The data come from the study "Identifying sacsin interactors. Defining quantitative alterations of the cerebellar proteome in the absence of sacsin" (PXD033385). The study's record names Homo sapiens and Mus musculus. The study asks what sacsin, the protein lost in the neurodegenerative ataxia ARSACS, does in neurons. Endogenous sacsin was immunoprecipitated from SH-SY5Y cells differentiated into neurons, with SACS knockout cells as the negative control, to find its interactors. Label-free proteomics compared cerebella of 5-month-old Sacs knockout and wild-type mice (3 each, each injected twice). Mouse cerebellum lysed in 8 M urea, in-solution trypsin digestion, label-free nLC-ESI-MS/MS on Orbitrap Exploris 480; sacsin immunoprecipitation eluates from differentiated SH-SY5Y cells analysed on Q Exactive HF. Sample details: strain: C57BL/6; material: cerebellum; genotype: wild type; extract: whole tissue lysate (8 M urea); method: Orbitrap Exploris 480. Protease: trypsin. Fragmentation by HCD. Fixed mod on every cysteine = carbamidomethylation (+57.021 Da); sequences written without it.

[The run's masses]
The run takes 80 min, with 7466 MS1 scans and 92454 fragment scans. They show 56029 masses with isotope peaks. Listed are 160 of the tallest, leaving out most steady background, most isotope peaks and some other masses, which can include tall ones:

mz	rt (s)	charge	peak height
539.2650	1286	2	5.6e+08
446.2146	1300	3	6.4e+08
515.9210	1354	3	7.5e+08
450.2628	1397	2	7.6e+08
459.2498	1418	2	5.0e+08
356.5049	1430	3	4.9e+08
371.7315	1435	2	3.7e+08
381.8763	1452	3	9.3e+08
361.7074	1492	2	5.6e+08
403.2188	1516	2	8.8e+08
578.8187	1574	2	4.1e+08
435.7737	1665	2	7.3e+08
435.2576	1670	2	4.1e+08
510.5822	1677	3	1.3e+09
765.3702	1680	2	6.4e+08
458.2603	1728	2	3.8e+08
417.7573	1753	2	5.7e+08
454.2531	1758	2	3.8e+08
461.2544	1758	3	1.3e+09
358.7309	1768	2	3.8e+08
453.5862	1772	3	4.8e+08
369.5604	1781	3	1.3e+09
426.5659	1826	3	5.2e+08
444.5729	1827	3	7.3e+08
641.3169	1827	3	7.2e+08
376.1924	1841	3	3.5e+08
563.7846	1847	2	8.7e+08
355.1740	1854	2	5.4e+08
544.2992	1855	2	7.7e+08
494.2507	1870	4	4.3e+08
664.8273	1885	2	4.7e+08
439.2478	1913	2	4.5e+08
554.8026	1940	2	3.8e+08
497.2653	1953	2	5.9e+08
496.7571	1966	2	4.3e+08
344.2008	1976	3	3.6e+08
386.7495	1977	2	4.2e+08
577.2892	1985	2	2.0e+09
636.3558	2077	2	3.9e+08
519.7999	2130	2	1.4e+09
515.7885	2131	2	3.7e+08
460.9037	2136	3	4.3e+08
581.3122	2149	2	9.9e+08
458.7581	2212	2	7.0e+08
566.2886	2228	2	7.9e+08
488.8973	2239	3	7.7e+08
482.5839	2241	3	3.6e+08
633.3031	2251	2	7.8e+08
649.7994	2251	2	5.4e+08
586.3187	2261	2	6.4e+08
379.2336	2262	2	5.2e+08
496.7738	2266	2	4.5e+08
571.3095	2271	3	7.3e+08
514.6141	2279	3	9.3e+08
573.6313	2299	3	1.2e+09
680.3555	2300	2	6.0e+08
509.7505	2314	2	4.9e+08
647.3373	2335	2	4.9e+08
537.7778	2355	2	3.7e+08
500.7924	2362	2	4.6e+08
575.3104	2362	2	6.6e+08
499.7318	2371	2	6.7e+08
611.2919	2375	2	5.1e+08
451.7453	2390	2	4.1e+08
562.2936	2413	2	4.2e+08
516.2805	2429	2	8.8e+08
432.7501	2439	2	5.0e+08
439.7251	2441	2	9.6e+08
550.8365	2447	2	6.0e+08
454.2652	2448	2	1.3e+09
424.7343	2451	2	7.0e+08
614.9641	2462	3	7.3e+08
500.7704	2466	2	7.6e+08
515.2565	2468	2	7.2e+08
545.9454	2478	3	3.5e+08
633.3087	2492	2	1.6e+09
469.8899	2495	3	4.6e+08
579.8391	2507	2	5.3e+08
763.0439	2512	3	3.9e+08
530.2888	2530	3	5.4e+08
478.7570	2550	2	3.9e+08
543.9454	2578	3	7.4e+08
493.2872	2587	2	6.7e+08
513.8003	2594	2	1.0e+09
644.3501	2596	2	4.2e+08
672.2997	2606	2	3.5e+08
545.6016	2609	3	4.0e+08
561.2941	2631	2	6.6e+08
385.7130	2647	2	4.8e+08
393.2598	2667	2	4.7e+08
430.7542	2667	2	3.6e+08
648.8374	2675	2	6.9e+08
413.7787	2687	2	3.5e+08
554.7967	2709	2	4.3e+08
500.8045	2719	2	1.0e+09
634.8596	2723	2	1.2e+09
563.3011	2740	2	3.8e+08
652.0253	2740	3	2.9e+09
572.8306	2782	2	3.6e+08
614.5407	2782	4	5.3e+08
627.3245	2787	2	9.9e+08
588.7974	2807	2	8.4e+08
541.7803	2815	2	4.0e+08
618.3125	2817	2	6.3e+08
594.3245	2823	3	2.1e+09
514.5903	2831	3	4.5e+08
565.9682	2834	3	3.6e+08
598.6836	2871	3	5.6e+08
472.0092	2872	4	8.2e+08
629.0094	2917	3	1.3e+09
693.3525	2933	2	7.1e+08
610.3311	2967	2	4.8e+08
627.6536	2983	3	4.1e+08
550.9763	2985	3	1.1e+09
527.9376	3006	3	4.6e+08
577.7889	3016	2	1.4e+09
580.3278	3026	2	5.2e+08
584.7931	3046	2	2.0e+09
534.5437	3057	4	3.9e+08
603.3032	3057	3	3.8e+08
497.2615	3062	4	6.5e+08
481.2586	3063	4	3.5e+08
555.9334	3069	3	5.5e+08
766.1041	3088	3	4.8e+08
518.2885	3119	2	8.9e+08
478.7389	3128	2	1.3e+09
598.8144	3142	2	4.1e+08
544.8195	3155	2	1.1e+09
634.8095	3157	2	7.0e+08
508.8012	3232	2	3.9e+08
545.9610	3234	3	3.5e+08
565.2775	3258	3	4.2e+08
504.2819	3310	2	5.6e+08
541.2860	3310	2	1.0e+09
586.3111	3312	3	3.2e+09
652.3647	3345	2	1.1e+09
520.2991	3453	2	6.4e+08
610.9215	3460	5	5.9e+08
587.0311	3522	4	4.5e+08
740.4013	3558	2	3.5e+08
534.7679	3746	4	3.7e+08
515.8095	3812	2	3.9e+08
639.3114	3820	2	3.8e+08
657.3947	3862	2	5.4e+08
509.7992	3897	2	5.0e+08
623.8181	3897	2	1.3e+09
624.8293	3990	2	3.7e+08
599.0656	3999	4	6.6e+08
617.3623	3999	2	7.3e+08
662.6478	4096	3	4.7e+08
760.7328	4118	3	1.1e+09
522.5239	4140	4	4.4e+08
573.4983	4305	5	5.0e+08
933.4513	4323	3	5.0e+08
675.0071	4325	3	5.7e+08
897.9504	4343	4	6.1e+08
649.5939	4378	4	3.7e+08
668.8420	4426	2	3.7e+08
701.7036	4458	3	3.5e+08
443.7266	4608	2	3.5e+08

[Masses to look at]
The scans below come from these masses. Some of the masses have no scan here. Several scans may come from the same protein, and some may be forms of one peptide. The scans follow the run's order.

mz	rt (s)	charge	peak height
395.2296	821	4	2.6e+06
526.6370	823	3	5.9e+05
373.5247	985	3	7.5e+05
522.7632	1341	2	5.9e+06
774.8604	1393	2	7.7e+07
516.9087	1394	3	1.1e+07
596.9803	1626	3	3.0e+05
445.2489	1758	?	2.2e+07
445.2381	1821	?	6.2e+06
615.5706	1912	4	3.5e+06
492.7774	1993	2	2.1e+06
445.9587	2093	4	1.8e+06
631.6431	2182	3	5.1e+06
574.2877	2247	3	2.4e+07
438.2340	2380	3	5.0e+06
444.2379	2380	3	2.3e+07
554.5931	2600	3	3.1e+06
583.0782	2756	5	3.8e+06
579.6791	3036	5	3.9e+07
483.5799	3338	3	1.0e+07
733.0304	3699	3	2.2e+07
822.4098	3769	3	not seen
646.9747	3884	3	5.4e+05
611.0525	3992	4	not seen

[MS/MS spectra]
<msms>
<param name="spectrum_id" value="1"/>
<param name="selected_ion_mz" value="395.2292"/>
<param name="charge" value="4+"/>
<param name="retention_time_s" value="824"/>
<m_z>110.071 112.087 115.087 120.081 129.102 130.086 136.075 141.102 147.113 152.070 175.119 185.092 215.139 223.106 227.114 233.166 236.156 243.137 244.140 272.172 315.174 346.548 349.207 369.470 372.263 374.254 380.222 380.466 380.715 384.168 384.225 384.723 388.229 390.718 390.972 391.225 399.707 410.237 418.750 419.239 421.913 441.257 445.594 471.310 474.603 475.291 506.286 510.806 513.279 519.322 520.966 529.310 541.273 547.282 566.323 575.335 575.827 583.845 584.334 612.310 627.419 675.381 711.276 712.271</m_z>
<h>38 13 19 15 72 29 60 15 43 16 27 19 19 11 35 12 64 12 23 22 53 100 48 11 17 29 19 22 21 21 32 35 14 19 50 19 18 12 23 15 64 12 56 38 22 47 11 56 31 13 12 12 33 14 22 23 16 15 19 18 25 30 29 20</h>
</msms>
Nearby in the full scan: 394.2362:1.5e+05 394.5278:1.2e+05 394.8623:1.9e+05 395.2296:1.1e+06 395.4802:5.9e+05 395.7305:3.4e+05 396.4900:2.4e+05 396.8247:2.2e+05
Peaks accounted for: y1 +R (175.119), y2 +P (272.172), y6²⁺ (349.207), y9²⁺ +ALR (519.322), y9³⁺ (346.548), y10²⁺ +E (583.845), y11³⁺ +P (421.913), y12³⁺ +A (445.594), b2 +SR (244.140), b3 +A (315.174), b5 +PE (541.273), b6 +A (612.310), b8²⁺ +LR (441.257), b11²⁺ +PTA (575.827), y7-NH3²⁺ (418.750), y8-NH3²⁺ (475.291), y9-NH3²⁺ (510.806), y10-NH3²⁺ (575.335), b2-NH3 (227.114), a5 (513.279), parent-NH3⁴⁺ (390.972), imm(R-NH3) (112.087), parent-NH3⁴⁺ M+1 (391.225)
Rank 1: SRAPEALRPTARPR, 0.99

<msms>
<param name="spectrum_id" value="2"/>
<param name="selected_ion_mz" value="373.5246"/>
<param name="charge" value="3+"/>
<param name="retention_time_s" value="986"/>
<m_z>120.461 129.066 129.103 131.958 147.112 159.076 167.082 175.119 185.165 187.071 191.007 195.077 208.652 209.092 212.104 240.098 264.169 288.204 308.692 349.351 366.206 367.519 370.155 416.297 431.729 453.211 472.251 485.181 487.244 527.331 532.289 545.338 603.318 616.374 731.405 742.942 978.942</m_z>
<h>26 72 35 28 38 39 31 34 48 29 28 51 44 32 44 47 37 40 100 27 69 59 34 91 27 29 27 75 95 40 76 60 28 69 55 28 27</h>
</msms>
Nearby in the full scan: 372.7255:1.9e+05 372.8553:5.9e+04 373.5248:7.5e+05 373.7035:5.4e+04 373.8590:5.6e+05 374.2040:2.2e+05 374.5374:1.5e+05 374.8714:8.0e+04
Peaks accounted for: y1 +K (147.112), y3 +LR (416.297), y3²⁺ (208.652), y4 +E (545.338), y5 +A (616.374), y5²⁺ (308.692), y6 +D (731.405), y6²⁺ (366.206), y7²⁺ +M (431.729), y1-H2O (129.103), y4-H2O (527.331), y4-H2O²⁺ (264.169), y8-NH3²⁺ (487.244), b2-NH3 (240.098), b3-H2O (370.155), b4-H2O (485.181), parent-H2O³⁺ (367.519), internal-DA-CO (159.076), internal-DA (187.071)
Rank 1: QQMDAELRK, 0.99

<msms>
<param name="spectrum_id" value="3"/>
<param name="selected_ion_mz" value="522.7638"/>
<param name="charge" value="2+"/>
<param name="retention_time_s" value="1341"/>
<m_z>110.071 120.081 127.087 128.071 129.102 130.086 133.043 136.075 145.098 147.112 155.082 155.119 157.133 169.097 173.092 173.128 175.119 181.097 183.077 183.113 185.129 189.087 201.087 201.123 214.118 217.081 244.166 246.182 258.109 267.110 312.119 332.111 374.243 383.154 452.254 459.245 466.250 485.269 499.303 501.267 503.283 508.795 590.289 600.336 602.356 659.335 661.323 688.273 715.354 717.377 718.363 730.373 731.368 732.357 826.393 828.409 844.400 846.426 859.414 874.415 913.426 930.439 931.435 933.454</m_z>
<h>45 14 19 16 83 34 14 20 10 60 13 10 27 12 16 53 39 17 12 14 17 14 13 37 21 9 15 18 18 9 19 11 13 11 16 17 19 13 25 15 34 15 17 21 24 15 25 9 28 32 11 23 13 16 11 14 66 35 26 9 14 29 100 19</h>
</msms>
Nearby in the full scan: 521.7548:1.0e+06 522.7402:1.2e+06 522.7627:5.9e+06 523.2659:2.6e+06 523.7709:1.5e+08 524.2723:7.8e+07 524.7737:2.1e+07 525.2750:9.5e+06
Peaks accounted for: y1 +K (147.112), y7 (844.400), y8 +S (931.435), b2 +LS (201.123), b6 (688.273), y1-H2O (129.102), y1-NH3 (130.086), y7-H2O (826.393), y8-H2O (913.426), b2-H2O (183.113), a2 (173.128)
Rank 1: LSDDEQPLK, 0.95

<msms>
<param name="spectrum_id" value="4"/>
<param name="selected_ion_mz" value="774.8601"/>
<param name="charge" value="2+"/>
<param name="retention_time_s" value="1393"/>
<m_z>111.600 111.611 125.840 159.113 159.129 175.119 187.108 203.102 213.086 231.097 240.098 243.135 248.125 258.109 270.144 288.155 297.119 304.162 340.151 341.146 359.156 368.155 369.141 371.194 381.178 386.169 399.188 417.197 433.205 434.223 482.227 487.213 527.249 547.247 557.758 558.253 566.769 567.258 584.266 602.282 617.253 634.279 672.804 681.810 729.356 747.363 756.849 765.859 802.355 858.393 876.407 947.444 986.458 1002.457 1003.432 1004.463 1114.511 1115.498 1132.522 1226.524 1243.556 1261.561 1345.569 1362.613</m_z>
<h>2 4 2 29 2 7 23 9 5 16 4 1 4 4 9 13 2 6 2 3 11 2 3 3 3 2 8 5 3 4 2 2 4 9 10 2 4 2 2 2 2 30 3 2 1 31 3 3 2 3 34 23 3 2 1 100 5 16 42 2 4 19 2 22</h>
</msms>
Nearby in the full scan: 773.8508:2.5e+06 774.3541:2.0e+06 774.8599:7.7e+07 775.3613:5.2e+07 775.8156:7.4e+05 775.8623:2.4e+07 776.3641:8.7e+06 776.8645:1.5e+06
Peaks accounted for: y1 +R (175.119), y2 +E (304.162), y3 +E (433.205), y4 +N (547.247), y5 +S (634.279), y6 +L (747.363), y7 +E (876.407), y8 +A (947.444), y9 +G (1004.463), y10 +Q (1132.522), y10²⁺ (566.769), y11 +E (1261.561), y12 +T (1362.613), y12²⁺ (681.810), b2 +SV (187.108), b3 +T (288.155), b4 +E (417.197), b6 +QG (602.282), b8 +AE (802.355), y5-NH3 (617.253), y6-H2O (729.356), y7-H2O (858.393), y9-H2O (986.458), y10-H2O (1114.511), y10-NH3 (1115.498), y10-H2O²⁺ (557.758), y10-NH3²⁺ (558.253), y11-H2O (1243.556), y12-H2O²⁺ (672.804), b3-H2O (270.144), b4-H2O (399.188), b5-H2O (527.249), b6-H2O (584.266), a2 (159.113), parent-H2O²⁺ (765.859), internal-TE-CO (203.102), internal-TE-H2O (213.086), internal-TE (231.097), internal-EQ-H2O (240.098), internal-EL (243.135), internal-EQ (258.109), internal-TEQ-H2O (341.146), internal-TEQ (359.156), internal-GAEL (371.194), internal-EQGA (386.169)
Rank 1: SVTEQGAELSNEER, 0.99

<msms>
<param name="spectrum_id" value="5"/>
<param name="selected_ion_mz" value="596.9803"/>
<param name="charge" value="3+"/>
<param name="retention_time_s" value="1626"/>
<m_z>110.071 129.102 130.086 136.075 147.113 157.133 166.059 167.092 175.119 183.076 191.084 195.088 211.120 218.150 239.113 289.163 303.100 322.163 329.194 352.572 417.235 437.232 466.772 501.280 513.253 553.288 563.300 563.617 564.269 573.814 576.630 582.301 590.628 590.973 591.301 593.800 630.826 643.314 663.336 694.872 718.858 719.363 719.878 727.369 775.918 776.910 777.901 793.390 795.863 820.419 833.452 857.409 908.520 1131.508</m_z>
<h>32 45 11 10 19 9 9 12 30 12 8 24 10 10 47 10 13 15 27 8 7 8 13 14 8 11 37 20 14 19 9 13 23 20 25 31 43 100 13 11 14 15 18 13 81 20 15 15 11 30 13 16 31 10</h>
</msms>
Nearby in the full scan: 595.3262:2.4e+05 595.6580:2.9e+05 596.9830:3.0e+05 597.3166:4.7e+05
Peaks accounted for: y1 +R (175.119), y2 +N (289.163), y5 +PQE (643.314), y5²⁺ (322.163), y7 +VD (857.409), y13²⁺ (775.918), y14³⁺ +H (563.300), b2 +TH (239.113), b7 (833.452), b7²⁺ (417.235), b8²⁺ +V (466.772), b10²⁺ +VD (573.814), a2 (211.120), parent-H2O³⁺ (590.973), parent-NH3³⁺ (591.301), imm(H) (110.071)
Rank 1: THLDRPLVVDPQENR, 0.99

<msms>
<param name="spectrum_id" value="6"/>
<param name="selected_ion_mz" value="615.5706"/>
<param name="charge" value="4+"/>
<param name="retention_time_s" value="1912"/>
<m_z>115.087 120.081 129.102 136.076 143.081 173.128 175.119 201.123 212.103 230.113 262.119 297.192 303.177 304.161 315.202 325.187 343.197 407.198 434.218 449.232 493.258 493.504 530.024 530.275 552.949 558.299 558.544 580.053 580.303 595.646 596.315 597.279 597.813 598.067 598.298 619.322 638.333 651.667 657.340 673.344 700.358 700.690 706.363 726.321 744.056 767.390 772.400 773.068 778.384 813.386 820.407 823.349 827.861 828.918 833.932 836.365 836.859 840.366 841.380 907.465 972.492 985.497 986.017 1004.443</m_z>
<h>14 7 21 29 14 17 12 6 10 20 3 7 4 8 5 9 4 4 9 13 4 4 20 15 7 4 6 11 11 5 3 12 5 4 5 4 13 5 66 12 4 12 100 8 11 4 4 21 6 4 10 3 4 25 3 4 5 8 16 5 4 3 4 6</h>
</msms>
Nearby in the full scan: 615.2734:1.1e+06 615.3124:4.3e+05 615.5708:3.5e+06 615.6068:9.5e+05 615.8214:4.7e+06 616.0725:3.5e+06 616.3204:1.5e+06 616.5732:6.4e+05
Peaks accounted for: y1 +R (175.119), y2 +E (304.161), y11²⁺ (673.344), y11³⁺ (449.232), y14²⁺ +PVD (828.918), y14³⁺ (552.949), y15³⁺ +K (595.646), y16³⁺ +A (619.322), y17³⁺ +G (638.333), y18²⁺ +G (985.497), y18³⁺ (657.340), y19³⁺ +F (706.363), y20³⁺ +I (744.056), y20⁴⁺ (558.299), y21³⁺ +S (773.068), y21⁴⁺ (580.053), y22⁴⁺ +A (597.813), b2 +AA (143.081), b3 +S (230.113), b4 +I (343.197), y14-NH3²⁺ (820.407), b3-H2O (212.103), b4-H2O (325.187), a2 (115.087), a4 (315.202), internal-SI-CO (173.128), internal-SI (201.123), internal-FGG (262.119), internal-AKP (297.192), imm(F) (120.081), y21⁴⁺ M+1 (580.303), y22⁴⁺ M+1 (598.067)
Rank 1: AASIFGGAKPVDTAAREREVEER, 0.99
Likely interfering peptide: ATYREGYYNEYMQR (3+), giving y2 (303.177), y3 (434.218), y4 (597.279), y5 (726.321), y6 (840.366), b7 (841.380), b8 (1004.443)

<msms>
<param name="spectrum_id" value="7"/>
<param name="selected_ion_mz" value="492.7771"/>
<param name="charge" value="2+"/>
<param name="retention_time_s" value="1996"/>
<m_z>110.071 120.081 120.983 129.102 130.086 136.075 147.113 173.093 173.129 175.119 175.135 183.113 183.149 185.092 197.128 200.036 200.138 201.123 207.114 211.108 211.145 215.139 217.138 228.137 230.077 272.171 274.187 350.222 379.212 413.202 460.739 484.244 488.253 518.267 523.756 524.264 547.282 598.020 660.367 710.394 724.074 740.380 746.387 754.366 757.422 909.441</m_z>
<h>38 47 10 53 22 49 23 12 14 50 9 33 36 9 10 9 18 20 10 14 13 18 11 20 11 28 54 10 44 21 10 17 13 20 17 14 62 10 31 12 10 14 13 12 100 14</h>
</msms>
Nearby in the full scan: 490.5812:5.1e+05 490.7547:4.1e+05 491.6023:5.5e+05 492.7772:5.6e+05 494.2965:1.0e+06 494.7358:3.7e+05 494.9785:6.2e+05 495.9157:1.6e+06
Peaks accounted for: y1 +R (175.119), y2 +V (274.187), y5 +SAD (547.282), y6 +L (660.367), y7 +P (757.422), y7²⁺ (379.212), b2 +LN (228.137), b2-NH3 (211.108), a2 (200.138), internal-PLSAD (484.244)
Rank 1: LNPLSADVR, 0.99

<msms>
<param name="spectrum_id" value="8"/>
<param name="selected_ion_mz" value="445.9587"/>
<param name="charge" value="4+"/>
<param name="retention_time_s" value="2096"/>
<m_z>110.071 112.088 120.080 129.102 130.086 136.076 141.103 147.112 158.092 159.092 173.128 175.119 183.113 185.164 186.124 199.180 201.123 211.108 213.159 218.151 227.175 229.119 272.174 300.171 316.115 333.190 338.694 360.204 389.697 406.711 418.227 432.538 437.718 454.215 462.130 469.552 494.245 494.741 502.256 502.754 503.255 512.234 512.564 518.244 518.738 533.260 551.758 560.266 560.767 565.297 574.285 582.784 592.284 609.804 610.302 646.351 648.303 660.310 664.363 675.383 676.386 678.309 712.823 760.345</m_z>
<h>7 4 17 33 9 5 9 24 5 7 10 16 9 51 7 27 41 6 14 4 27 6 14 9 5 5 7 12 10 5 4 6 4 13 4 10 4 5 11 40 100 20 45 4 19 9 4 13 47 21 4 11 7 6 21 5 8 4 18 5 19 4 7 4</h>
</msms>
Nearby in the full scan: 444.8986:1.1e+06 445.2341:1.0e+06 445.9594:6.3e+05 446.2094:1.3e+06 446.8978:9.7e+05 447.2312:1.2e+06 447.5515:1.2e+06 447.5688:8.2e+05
Peaks accounted for: y1 +R (175.119), y6²⁺ (389.697), y7²⁺ +E (454.215), y8²⁺ +E (518.738), y9²⁺ +K (582.784), y10²⁺ +M (648.303), y10³⁺ (432.538), y11²⁺ +E (712.823), y12³⁺ +Q (518.244), b2 +DL (229.119), y1-NH3 (158.092), b2-H2O (211.108), a2 (201.123), imm(R-NH3) (112.088)
Rank 1: DLQEMKEEGRQMMR, 0.99

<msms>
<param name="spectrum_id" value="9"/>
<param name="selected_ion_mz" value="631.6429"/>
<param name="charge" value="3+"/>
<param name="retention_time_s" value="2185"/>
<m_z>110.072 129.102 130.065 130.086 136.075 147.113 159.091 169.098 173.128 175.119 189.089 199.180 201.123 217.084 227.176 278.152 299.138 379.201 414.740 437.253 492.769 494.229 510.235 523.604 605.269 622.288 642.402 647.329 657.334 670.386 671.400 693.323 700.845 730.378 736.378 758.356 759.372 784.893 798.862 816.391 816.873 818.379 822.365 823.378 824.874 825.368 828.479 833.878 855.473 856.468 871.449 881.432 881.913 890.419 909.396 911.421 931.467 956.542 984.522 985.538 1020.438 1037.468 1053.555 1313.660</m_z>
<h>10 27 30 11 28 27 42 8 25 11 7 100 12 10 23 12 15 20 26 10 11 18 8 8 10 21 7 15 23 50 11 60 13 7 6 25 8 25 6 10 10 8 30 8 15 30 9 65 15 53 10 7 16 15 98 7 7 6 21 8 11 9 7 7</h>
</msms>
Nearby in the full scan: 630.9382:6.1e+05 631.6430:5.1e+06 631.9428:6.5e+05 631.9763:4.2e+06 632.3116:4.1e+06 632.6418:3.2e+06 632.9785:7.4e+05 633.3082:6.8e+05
Peaks accounted for: y1 +K (147.113), y2 +M (278.152), y3 +T (379.201), y4 +D (494.229), y5 +Q (622.288), y6 +A (693.323), y7 +E (822.365), y8 +S (909.396), y14²⁺ (833.878), y15²⁺ +I (890.419), b2 +LI (227.176), b6 (670.386), b7 +W (856.468), b8 +Q (984.522), b8²⁺ (492.769), y1-H2O (129.102), y1-NH3 (130.086), y9-NH3 (1020.438), y14-H2O²⁺ (824.874), y14-NH3²⁺ (825.368), y15-NH3²⁺ (881.913), b9-H2O (1053.555), a2 (199.180), internal-SE-CO (189.089), internal-SE (217.084), imm(W) (159.091)
Rank 1: LITRGEWQSEAQDTMK, 0.99

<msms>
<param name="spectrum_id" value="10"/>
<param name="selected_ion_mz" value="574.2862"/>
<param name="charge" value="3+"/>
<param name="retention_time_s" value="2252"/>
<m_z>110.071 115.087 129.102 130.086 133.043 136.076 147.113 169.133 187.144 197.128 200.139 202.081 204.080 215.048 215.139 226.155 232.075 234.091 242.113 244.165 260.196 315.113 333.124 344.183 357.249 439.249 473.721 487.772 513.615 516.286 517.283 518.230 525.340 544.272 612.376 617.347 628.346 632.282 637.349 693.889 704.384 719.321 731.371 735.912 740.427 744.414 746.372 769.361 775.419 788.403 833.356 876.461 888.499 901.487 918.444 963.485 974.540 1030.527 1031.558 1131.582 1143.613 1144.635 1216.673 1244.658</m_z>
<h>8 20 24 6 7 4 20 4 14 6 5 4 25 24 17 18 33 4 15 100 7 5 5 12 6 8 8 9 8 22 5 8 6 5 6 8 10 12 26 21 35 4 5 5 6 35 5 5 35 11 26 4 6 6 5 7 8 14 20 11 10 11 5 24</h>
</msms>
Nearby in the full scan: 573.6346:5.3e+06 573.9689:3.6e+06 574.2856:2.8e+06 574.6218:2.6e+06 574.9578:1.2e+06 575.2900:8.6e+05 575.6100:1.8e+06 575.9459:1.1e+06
Peaks accounted for: y1 +K (147.113), y2 +L (260.196), y5 +VEE (617.347), y6 +S (704.384), y7 +A (775.419), y8 +L (888.499), b4 (518.230), b5 +N (632.282), b6 +S (719.321), b7 +N (833.356), b8²⁺ +L (473.721), y1-H2O (129.102), y1-NH3 (130.086), y6-NH3²⁺ (344.183), b7-CH4SO (769.361)
Rank 1: DRM(ox)VNSNLASVEELK, 0.99
Likely interfering peptide: ACTLELGPHQSPALPK (3+), giving b2 (232.075), y2 (244.165), b3 (333.124), y3 (357.249), y5 (525.340), y7 (740.427), y9 (974.540), y10 (1031.558)

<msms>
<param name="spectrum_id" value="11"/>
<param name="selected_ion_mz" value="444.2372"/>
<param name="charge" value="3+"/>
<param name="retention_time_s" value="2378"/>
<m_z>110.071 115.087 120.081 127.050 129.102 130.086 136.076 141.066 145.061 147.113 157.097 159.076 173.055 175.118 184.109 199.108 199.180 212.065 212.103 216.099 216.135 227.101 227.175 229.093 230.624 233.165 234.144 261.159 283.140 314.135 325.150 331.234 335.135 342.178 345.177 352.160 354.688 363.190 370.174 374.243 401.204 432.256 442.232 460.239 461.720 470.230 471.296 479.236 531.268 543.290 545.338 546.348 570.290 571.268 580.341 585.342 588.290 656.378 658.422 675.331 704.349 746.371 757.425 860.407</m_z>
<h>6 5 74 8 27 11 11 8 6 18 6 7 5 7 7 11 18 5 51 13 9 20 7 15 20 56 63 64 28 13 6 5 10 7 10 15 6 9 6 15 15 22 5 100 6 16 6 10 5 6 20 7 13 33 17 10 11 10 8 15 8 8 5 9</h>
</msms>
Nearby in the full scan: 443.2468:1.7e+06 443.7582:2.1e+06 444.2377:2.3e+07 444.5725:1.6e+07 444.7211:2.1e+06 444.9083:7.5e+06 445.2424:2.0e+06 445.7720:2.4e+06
Peaks accounted for: y1 +K (147.113), y2 +S (234.144), y3 +E (363.190), y4 +P (460.239), y4²⁺ (230.624), y5 +Q (588.290), y6 +S (675.331), y7 +A (746.371), y8 +N (860.407), y9²⁺ +P (479.236), b2 +FL (261.159), b3 +I (374.243), b4 +P (471.296), b5 +N (585.342), b6 +A (656.378), y1-H2O (129.102), y1-NH3 (130.086), y2-H2O (216.135), y3-H2O (345.177), y4-H2O (442.232), y5-H2O (570.290), y5-NH3 (571.268), y9-H2O²⁺ (470.230), a2 (233.165), internal-AS-H2O (141.066), internal-AS (159.076), internal-PN-CO (184.109), internal-PE-CO (199.108), internal-LI-CO (199.180), internal-PN (212.103), internal-SQ (216.099), internal-PE (227.101), internal-LI (227.175), internal-PNA (283.140), internal-PES (314.135), internal-PNAS (370.174), imm(F) (120.081)
Rank 1: FLIPNASQPESK, 0.99

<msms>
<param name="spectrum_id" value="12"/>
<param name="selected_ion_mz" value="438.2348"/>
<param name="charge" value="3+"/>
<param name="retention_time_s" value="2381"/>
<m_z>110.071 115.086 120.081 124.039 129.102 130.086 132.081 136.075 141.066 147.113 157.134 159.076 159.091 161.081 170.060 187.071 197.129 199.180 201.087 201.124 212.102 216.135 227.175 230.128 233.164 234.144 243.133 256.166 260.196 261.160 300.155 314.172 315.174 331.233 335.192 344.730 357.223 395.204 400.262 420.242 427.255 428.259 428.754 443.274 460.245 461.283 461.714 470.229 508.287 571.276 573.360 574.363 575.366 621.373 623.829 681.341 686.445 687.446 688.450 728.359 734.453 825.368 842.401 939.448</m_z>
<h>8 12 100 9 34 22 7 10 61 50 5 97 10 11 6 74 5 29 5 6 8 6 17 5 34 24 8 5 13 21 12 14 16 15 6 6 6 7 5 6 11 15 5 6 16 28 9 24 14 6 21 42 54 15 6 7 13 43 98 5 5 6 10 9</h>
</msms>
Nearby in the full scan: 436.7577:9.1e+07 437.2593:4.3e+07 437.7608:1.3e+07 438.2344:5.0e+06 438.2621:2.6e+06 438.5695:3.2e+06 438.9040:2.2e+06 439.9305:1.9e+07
Compared with scan 11, the neutral mass is about 18.01 Da lighter. Shared peaks include that scan's b2, y1, y2 and y4. Moved by the same mass, divided by the ion's charge: that scan's y7 to 728.359, y8 to 842.401, y9²⁺ to 470.229.
Peaks accounted for: y1 +K (147.113), y2 +S (234.144), y4 +PE (460.245), y7 +AS(-h2o)Q (728.359), y8 +N (842.401), y9 +P (939.448), y9²⁺ (470.229), b2 +FL (261.160), y1-H2O (129.102), y1-NH3 (130.086), y2-H2O (216.135), y5-NH3 (571.276), y8-NH3 (825.368), y9-NH3²⁺ (461.714), a2 (233.164), imm(F) (120.081)
Rank 1: FLIPNAS(-h2o)QPESK, 0.85; or something else, 0.15

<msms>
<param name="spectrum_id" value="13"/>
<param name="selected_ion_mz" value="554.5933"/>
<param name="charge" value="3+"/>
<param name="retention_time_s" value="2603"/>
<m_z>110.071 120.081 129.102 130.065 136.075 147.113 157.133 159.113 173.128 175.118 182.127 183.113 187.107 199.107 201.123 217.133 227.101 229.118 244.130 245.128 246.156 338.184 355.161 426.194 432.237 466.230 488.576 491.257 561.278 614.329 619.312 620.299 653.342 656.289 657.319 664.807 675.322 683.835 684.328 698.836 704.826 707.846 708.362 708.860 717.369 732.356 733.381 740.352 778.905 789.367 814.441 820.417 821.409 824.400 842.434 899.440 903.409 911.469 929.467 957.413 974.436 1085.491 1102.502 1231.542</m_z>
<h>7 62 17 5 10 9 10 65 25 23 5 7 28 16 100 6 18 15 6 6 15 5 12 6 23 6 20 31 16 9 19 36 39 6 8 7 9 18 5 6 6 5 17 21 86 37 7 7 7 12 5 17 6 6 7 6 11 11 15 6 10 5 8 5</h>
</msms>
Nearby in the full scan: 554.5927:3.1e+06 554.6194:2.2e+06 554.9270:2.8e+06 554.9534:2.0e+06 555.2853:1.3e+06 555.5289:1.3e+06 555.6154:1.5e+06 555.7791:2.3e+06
Peaks accounted for: y1 +R (175.118), y2 +A (246.156), y3 +W (432.237), y4 +E (561.278), y5 +N (675.322), y6 +N (789.367), y7 +N (903.409), y8 +A (974.436), y9 +Q (1102.502), y10 +E (1231.542), y11²⁺ +P (664.807), b2 +SV (187.107), y5-H2O (657.319), y8-NH3 (957.413), y9-NH3 (1085.491), y11-NH3²⁺ (656.289), a2 (159.113), internal-PEQ (355.161), imm(F) (120.081)
Rank 1: SVFPEQANNNEWAR, 0.99

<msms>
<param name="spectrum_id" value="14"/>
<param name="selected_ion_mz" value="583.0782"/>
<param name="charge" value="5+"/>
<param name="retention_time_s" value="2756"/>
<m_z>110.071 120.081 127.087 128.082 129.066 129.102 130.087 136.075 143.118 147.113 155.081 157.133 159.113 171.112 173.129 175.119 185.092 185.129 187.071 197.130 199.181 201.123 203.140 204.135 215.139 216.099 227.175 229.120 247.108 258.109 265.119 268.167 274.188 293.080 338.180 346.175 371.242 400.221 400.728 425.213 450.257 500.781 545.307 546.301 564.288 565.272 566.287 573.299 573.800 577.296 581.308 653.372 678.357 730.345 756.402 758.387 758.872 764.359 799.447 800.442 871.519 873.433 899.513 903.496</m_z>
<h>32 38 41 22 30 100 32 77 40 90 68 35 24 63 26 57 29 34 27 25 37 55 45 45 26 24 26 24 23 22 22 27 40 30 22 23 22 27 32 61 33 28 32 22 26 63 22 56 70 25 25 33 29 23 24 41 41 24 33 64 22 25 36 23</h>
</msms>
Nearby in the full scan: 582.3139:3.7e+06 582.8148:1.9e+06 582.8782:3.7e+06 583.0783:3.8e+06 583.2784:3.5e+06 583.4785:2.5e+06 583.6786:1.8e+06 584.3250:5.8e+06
Peaks accounted for: y1 +R (175.119), y2 +Y (338.180), y3 +S (425.213), y5 +GV (581.308), y6 +P (678.357), b2 +GP (155.081), b3 +I (268.167), a2 (127.087), imm(H) (110.071), imm(Y) (136.075)
Rank 1: GPILMELQTYRYHGHSM(ox)SDPGVSYR isolated at M+1, 0.50; or GPILM(ox)ELQTYRYHGHSMSDPGVSYR isolated at M+1, 0.25; or GPILMELQTYRYH(ox)GHSMSDPGVSYR isolated at M+1, 0.05; or GPILMELQTYRYHGH(ox)SMSDPGVSYR isolated at M+1, 0.05; or something else, 0.15
The fragments leave the site open.

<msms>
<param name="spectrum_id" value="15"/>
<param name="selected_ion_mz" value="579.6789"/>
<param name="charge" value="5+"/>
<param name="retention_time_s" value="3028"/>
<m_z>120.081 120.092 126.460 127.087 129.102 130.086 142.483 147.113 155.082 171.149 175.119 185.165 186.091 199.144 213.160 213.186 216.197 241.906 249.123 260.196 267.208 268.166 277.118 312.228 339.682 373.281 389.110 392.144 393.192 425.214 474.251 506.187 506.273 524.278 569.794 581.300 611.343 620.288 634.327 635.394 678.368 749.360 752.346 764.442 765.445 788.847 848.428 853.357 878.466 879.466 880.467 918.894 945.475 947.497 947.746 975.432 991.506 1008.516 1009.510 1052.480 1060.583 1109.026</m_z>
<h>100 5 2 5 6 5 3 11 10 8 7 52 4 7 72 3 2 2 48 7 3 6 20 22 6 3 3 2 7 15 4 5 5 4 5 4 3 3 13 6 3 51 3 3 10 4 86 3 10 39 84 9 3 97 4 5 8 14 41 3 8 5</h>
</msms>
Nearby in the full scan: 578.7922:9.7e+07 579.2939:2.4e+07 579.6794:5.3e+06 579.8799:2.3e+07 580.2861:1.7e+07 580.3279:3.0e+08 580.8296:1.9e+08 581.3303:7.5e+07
Peaks accounted for: y1 +R (175.119), y3 +SY (425.214), y4 +V (524.278), y5 +G (581.300), y6 +P (678.368), y6²⁺ (339.682), b2 +GP (155.082), b3 +I (268.166), b19²⁺ (1109.026), y4-H2O (506.273), a2 (127.087)
Rank 1: GPILMELQTYRYHGHSMSDPGVSYR, 0.90
Likely interfering peptide: VLVVDQLSMR (2+), giving b2 (213.160), b3 (312.228), y3 (393.192), y6 (749.360), y7 (848.428), y8 (947.497), y9 (1060.583)

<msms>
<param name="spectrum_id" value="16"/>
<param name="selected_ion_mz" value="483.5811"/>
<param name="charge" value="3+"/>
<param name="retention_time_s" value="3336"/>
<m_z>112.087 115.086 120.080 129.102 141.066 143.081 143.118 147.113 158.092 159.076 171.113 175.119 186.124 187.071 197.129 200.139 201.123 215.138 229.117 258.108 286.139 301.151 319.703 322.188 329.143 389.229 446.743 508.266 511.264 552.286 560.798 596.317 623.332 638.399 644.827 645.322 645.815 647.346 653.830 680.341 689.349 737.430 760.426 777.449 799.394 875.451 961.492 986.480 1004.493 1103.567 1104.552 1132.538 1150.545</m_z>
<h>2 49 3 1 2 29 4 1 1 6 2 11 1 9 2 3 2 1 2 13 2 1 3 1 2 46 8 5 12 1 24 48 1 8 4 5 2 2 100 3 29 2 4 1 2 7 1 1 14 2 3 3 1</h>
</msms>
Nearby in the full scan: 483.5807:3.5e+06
Peaks accounted for: y1 +R (175.119), y2 +F (322.188), y3 +W (508.266), y5 +LR (777.449), y5²⁺ (389.229), y6²⁺ +D (446.743), y7²⁺ +E (511.264), y8²⁺ +V (560.798), y9²⁺ +A (596.317), y10²⁺ +D (653.830), y11²⁺ +A (689.349), b2 +AA (143.081), b3 +D (258.108), b4 +A (329.143), y1-NH3 (158.092), y4-NH3 (647.346), y5-NH3 (760.426), y6-NH3 (875.451), y7-NH3 (1004.493), y8-NH3 (1103.567), y8-NH3²⁺ (552.286), y10-H2O²⁺ (644.827), y10-NH3²⁺ (645.322), y11-H2O²⁺ (680.341), a2 (115.086), a4 (301.151), internal-AV-CO (143.118), internal-AD-CO (159.076), internal-AV (171.113), internal-AD (187.071), internal-VE-CO (201.123), internal-VE (229.117), internal-DAV (286.139), imm(R-NH3) (112.087), imm(F) (120.080)
Rank 1: AADAVEDLRWFR, 0.99

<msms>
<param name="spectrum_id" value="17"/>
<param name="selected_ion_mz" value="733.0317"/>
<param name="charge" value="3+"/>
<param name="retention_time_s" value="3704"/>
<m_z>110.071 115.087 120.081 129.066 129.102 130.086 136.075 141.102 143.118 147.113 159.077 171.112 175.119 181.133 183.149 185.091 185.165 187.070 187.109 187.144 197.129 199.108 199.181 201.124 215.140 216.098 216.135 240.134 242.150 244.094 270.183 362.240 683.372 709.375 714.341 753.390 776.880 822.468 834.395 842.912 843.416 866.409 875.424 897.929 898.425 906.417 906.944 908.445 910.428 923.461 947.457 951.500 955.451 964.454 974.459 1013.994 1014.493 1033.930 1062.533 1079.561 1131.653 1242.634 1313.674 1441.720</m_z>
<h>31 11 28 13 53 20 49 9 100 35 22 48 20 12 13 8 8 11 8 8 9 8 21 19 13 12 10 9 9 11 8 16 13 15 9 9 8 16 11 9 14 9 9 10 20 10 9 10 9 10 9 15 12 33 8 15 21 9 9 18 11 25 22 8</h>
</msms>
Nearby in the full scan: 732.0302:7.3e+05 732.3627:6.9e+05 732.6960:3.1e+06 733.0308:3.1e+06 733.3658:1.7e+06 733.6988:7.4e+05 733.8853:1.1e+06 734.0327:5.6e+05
Peaks accounted for: y1 +K (147.113), y3 +SK (362.240), y7 (822.468), y8 +E (951.500), y9 +Q (1079.561), y10 +Y (1242.634), y11 +A (1313.674), y12 +Q (1441.720), y14²⁺ +S(fo)Q (842.912), y15²⁺ +Q (906.944), y16²⁺ +D (964.454), y17²⁺ +V (1013.994), b2 +GI (171.112), b3 +V (270.183), b9 (955.451), y1-H2O (129.102), y1-NH3 (130.086), y9-NH3 (1062.533), y13-NH3²⁺ (776.880), y14-NH3²⁺ (834.395), y15-H2O²⁺ (897.929), y15-NH3²⁺ (898.425), b8-H2O (866.409), a2 (143.118), internal-IS (201.124), internal-DQ-CO (216.098), internal-SK (216.135), internal-DQ (244.094), imm(F) (120.081), imm(Y) (136.075), y14²⁺ M+1 (843.416), y17²⁺ M+1 (1014.493)
Rank 1: GIVDQS(fo)QQAYQEAFEISKK, 0.85; or something else, 0.15

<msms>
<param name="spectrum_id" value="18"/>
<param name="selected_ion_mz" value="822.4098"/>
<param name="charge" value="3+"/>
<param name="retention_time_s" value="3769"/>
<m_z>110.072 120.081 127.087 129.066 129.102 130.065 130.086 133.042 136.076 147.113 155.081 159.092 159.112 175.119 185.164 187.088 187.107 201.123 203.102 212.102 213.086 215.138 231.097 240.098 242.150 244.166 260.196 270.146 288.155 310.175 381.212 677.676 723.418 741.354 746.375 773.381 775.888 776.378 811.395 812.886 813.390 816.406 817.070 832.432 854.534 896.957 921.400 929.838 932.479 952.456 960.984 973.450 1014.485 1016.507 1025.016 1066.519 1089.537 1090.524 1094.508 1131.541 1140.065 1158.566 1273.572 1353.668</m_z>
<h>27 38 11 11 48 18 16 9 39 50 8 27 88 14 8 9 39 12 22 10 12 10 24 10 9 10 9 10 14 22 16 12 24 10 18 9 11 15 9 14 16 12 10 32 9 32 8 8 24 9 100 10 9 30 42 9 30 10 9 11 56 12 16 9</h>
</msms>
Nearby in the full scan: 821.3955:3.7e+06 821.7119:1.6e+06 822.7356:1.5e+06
Peaks accounted for: y1 +K (147.113), y2 +Y (310.175), y3 +A (381.212), y13²⁺ (775.888), y14²⁺ +L (832.432), y15²⁺ +E (896.957), y16²⁺ +A (932.479), y17²⁺ +G (960.984), y18²⁺ +Q (1025.016), y19²⁺ +E (1089.537), y20²⁺ +T (1140.065), b2 +SV (187.107), b3 +T (288.155), y1-H2O (129.102), y1-NH3 (130.086), y18-NH3²⁺ (1016.507), y20-NH3²⁺ (1131.541), b3-H2O (270.146), a2 (159.112), parent-H2O³⁺ (816.406), internal-GA (129.066), internal-VT (201.123), internal-TE-CO (203.102), internal-TE-H2O (213.086), internal-TE (231.097), imm(Y) (136.076)
Rank 1: SVTEQGAELSNEERNLLS(fo)VAYK, 0.45; or SVTEQGAELS(fo)NEERNLLSVAYK, 0.40; or something else, 0.15
The fragments leave the site open.

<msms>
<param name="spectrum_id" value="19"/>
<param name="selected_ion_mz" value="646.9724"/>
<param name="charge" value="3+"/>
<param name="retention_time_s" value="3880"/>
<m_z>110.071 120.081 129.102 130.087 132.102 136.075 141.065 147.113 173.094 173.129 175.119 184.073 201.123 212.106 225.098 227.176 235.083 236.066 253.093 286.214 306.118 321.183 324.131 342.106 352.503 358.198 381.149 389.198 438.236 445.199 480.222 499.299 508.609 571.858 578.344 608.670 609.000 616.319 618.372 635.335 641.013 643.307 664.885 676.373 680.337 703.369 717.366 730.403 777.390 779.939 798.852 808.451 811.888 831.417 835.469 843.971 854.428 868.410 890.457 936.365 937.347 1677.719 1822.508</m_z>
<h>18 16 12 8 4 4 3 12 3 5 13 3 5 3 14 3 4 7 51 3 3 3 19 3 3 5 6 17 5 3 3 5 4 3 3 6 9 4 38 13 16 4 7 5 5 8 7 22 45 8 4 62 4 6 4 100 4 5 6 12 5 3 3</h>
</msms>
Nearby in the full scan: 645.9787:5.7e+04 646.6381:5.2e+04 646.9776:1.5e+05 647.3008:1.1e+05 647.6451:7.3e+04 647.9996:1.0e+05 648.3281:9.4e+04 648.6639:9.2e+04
Peaks accounted for: y1 +K (147.113), y4 +GFS (438.236), y6 +NQ (680.337), y7 +P (777.390), y7²⁺ (389.198), b8 (936.365), y1-H2O (129.102), y1-NH3 (130.087), imm(F) (120.081)
Rank 1: VSENDFEDLLPNQGFSK, 0.90

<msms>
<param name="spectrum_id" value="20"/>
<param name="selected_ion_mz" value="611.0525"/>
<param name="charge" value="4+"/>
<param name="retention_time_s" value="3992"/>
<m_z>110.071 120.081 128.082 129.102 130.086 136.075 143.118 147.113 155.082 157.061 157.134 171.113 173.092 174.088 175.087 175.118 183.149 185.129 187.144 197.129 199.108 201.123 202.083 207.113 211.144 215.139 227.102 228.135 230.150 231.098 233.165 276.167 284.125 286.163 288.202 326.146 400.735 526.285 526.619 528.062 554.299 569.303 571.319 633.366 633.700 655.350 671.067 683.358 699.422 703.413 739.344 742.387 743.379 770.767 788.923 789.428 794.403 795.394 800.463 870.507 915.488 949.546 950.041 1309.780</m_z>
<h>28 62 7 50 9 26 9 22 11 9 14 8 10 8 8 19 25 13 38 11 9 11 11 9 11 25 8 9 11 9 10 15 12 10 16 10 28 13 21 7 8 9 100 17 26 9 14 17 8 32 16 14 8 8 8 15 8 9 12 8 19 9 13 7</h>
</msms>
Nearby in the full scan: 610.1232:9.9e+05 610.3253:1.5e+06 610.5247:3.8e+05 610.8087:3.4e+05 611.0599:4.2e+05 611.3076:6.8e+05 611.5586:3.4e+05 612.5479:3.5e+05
Peaks accounted for: -
Rank 1: no confident match

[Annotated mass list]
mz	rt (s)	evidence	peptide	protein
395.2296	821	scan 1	SRAPEALRPTARPR	Cacna1a
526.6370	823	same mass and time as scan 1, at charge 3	SRAPEALRPTARPR	Cacna1a
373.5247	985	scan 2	QQMDAELRK	Cacna1a
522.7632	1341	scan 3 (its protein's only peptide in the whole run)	LSDDEQPLK	Rassf1 (rests on one peptide)
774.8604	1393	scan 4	SVTEQGAELSNEER	Ywhaz
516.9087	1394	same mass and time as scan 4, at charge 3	SVTEQGAELSNEER	Ywhaz
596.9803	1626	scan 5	THLDRPLVVDPQENR	Cacna1a
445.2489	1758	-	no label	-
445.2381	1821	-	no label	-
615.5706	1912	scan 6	AASIFGGAKPVDTAAREREVEER	Eif4b
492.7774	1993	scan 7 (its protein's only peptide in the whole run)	LNPLSADVR	Lrrc20 (rests on one peptide)
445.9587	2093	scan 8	DLQEMKEEGRQMMR	Slc2a1
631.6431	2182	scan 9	LITRGEWQSEAQDTMK	Gabbr1
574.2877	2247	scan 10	DRM(ox)VNSNLASVEELK	Pdha1
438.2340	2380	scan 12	FLIPNAS(-h2o)QPESK	Ywhaz
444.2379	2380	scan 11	FLIPNASQPESK	Ywhaz
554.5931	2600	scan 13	SVFPEQANNNEWAR	Psmd3
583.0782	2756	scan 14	GPILMELQTYRYHGHSM(ox)SDPGVSYR isolated at M+1 (site uncertain)	Pdha1 (or a close relative)
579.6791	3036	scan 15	GPILMELQTYRYHGHSMSDPGVSYR	Pdha1 (or a close relative)
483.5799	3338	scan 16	AADAVEDLRWFR	Pacsin2
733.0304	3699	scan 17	GIVDQS(fo)QQAYQEAFEISKK	Ywhaz
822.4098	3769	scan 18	SVTEQGAELSNEERNLLS(fo)VAYK (only a guess)	Ywhaz, if the peptide is right
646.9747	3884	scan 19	VSENDFEDLLPNQGFSK	Gak
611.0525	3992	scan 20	no label	-

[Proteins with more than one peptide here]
- Scans 1, 2 and 5: 3 peptides of Voltage-dependent P/Q-type calcium channel subunit alpha-1A (Cacna1a, P97445). These scans cover residues 818-832, 839-852 and 1868-1876 of its 2368 residues.
- Scans 4, 11, 12 and 17: 3 peptides of 14-3-3 protein zeta/delta (Ywhaz, P63101). These scans cover residues 28-41, 104-115 and 140-158 of its 245 residues. Scan 18 may belong here too.
- Scans 10, 14 and 15: 2 peptides of Pyruvate dehydrogenase E1 component subunit alpha, somatic form, mitochondrial (Pdha1, P35486). These scans cover residues 278-302 and 322-336 of its 390 residues. 1 of the peptides could also come from a close relative.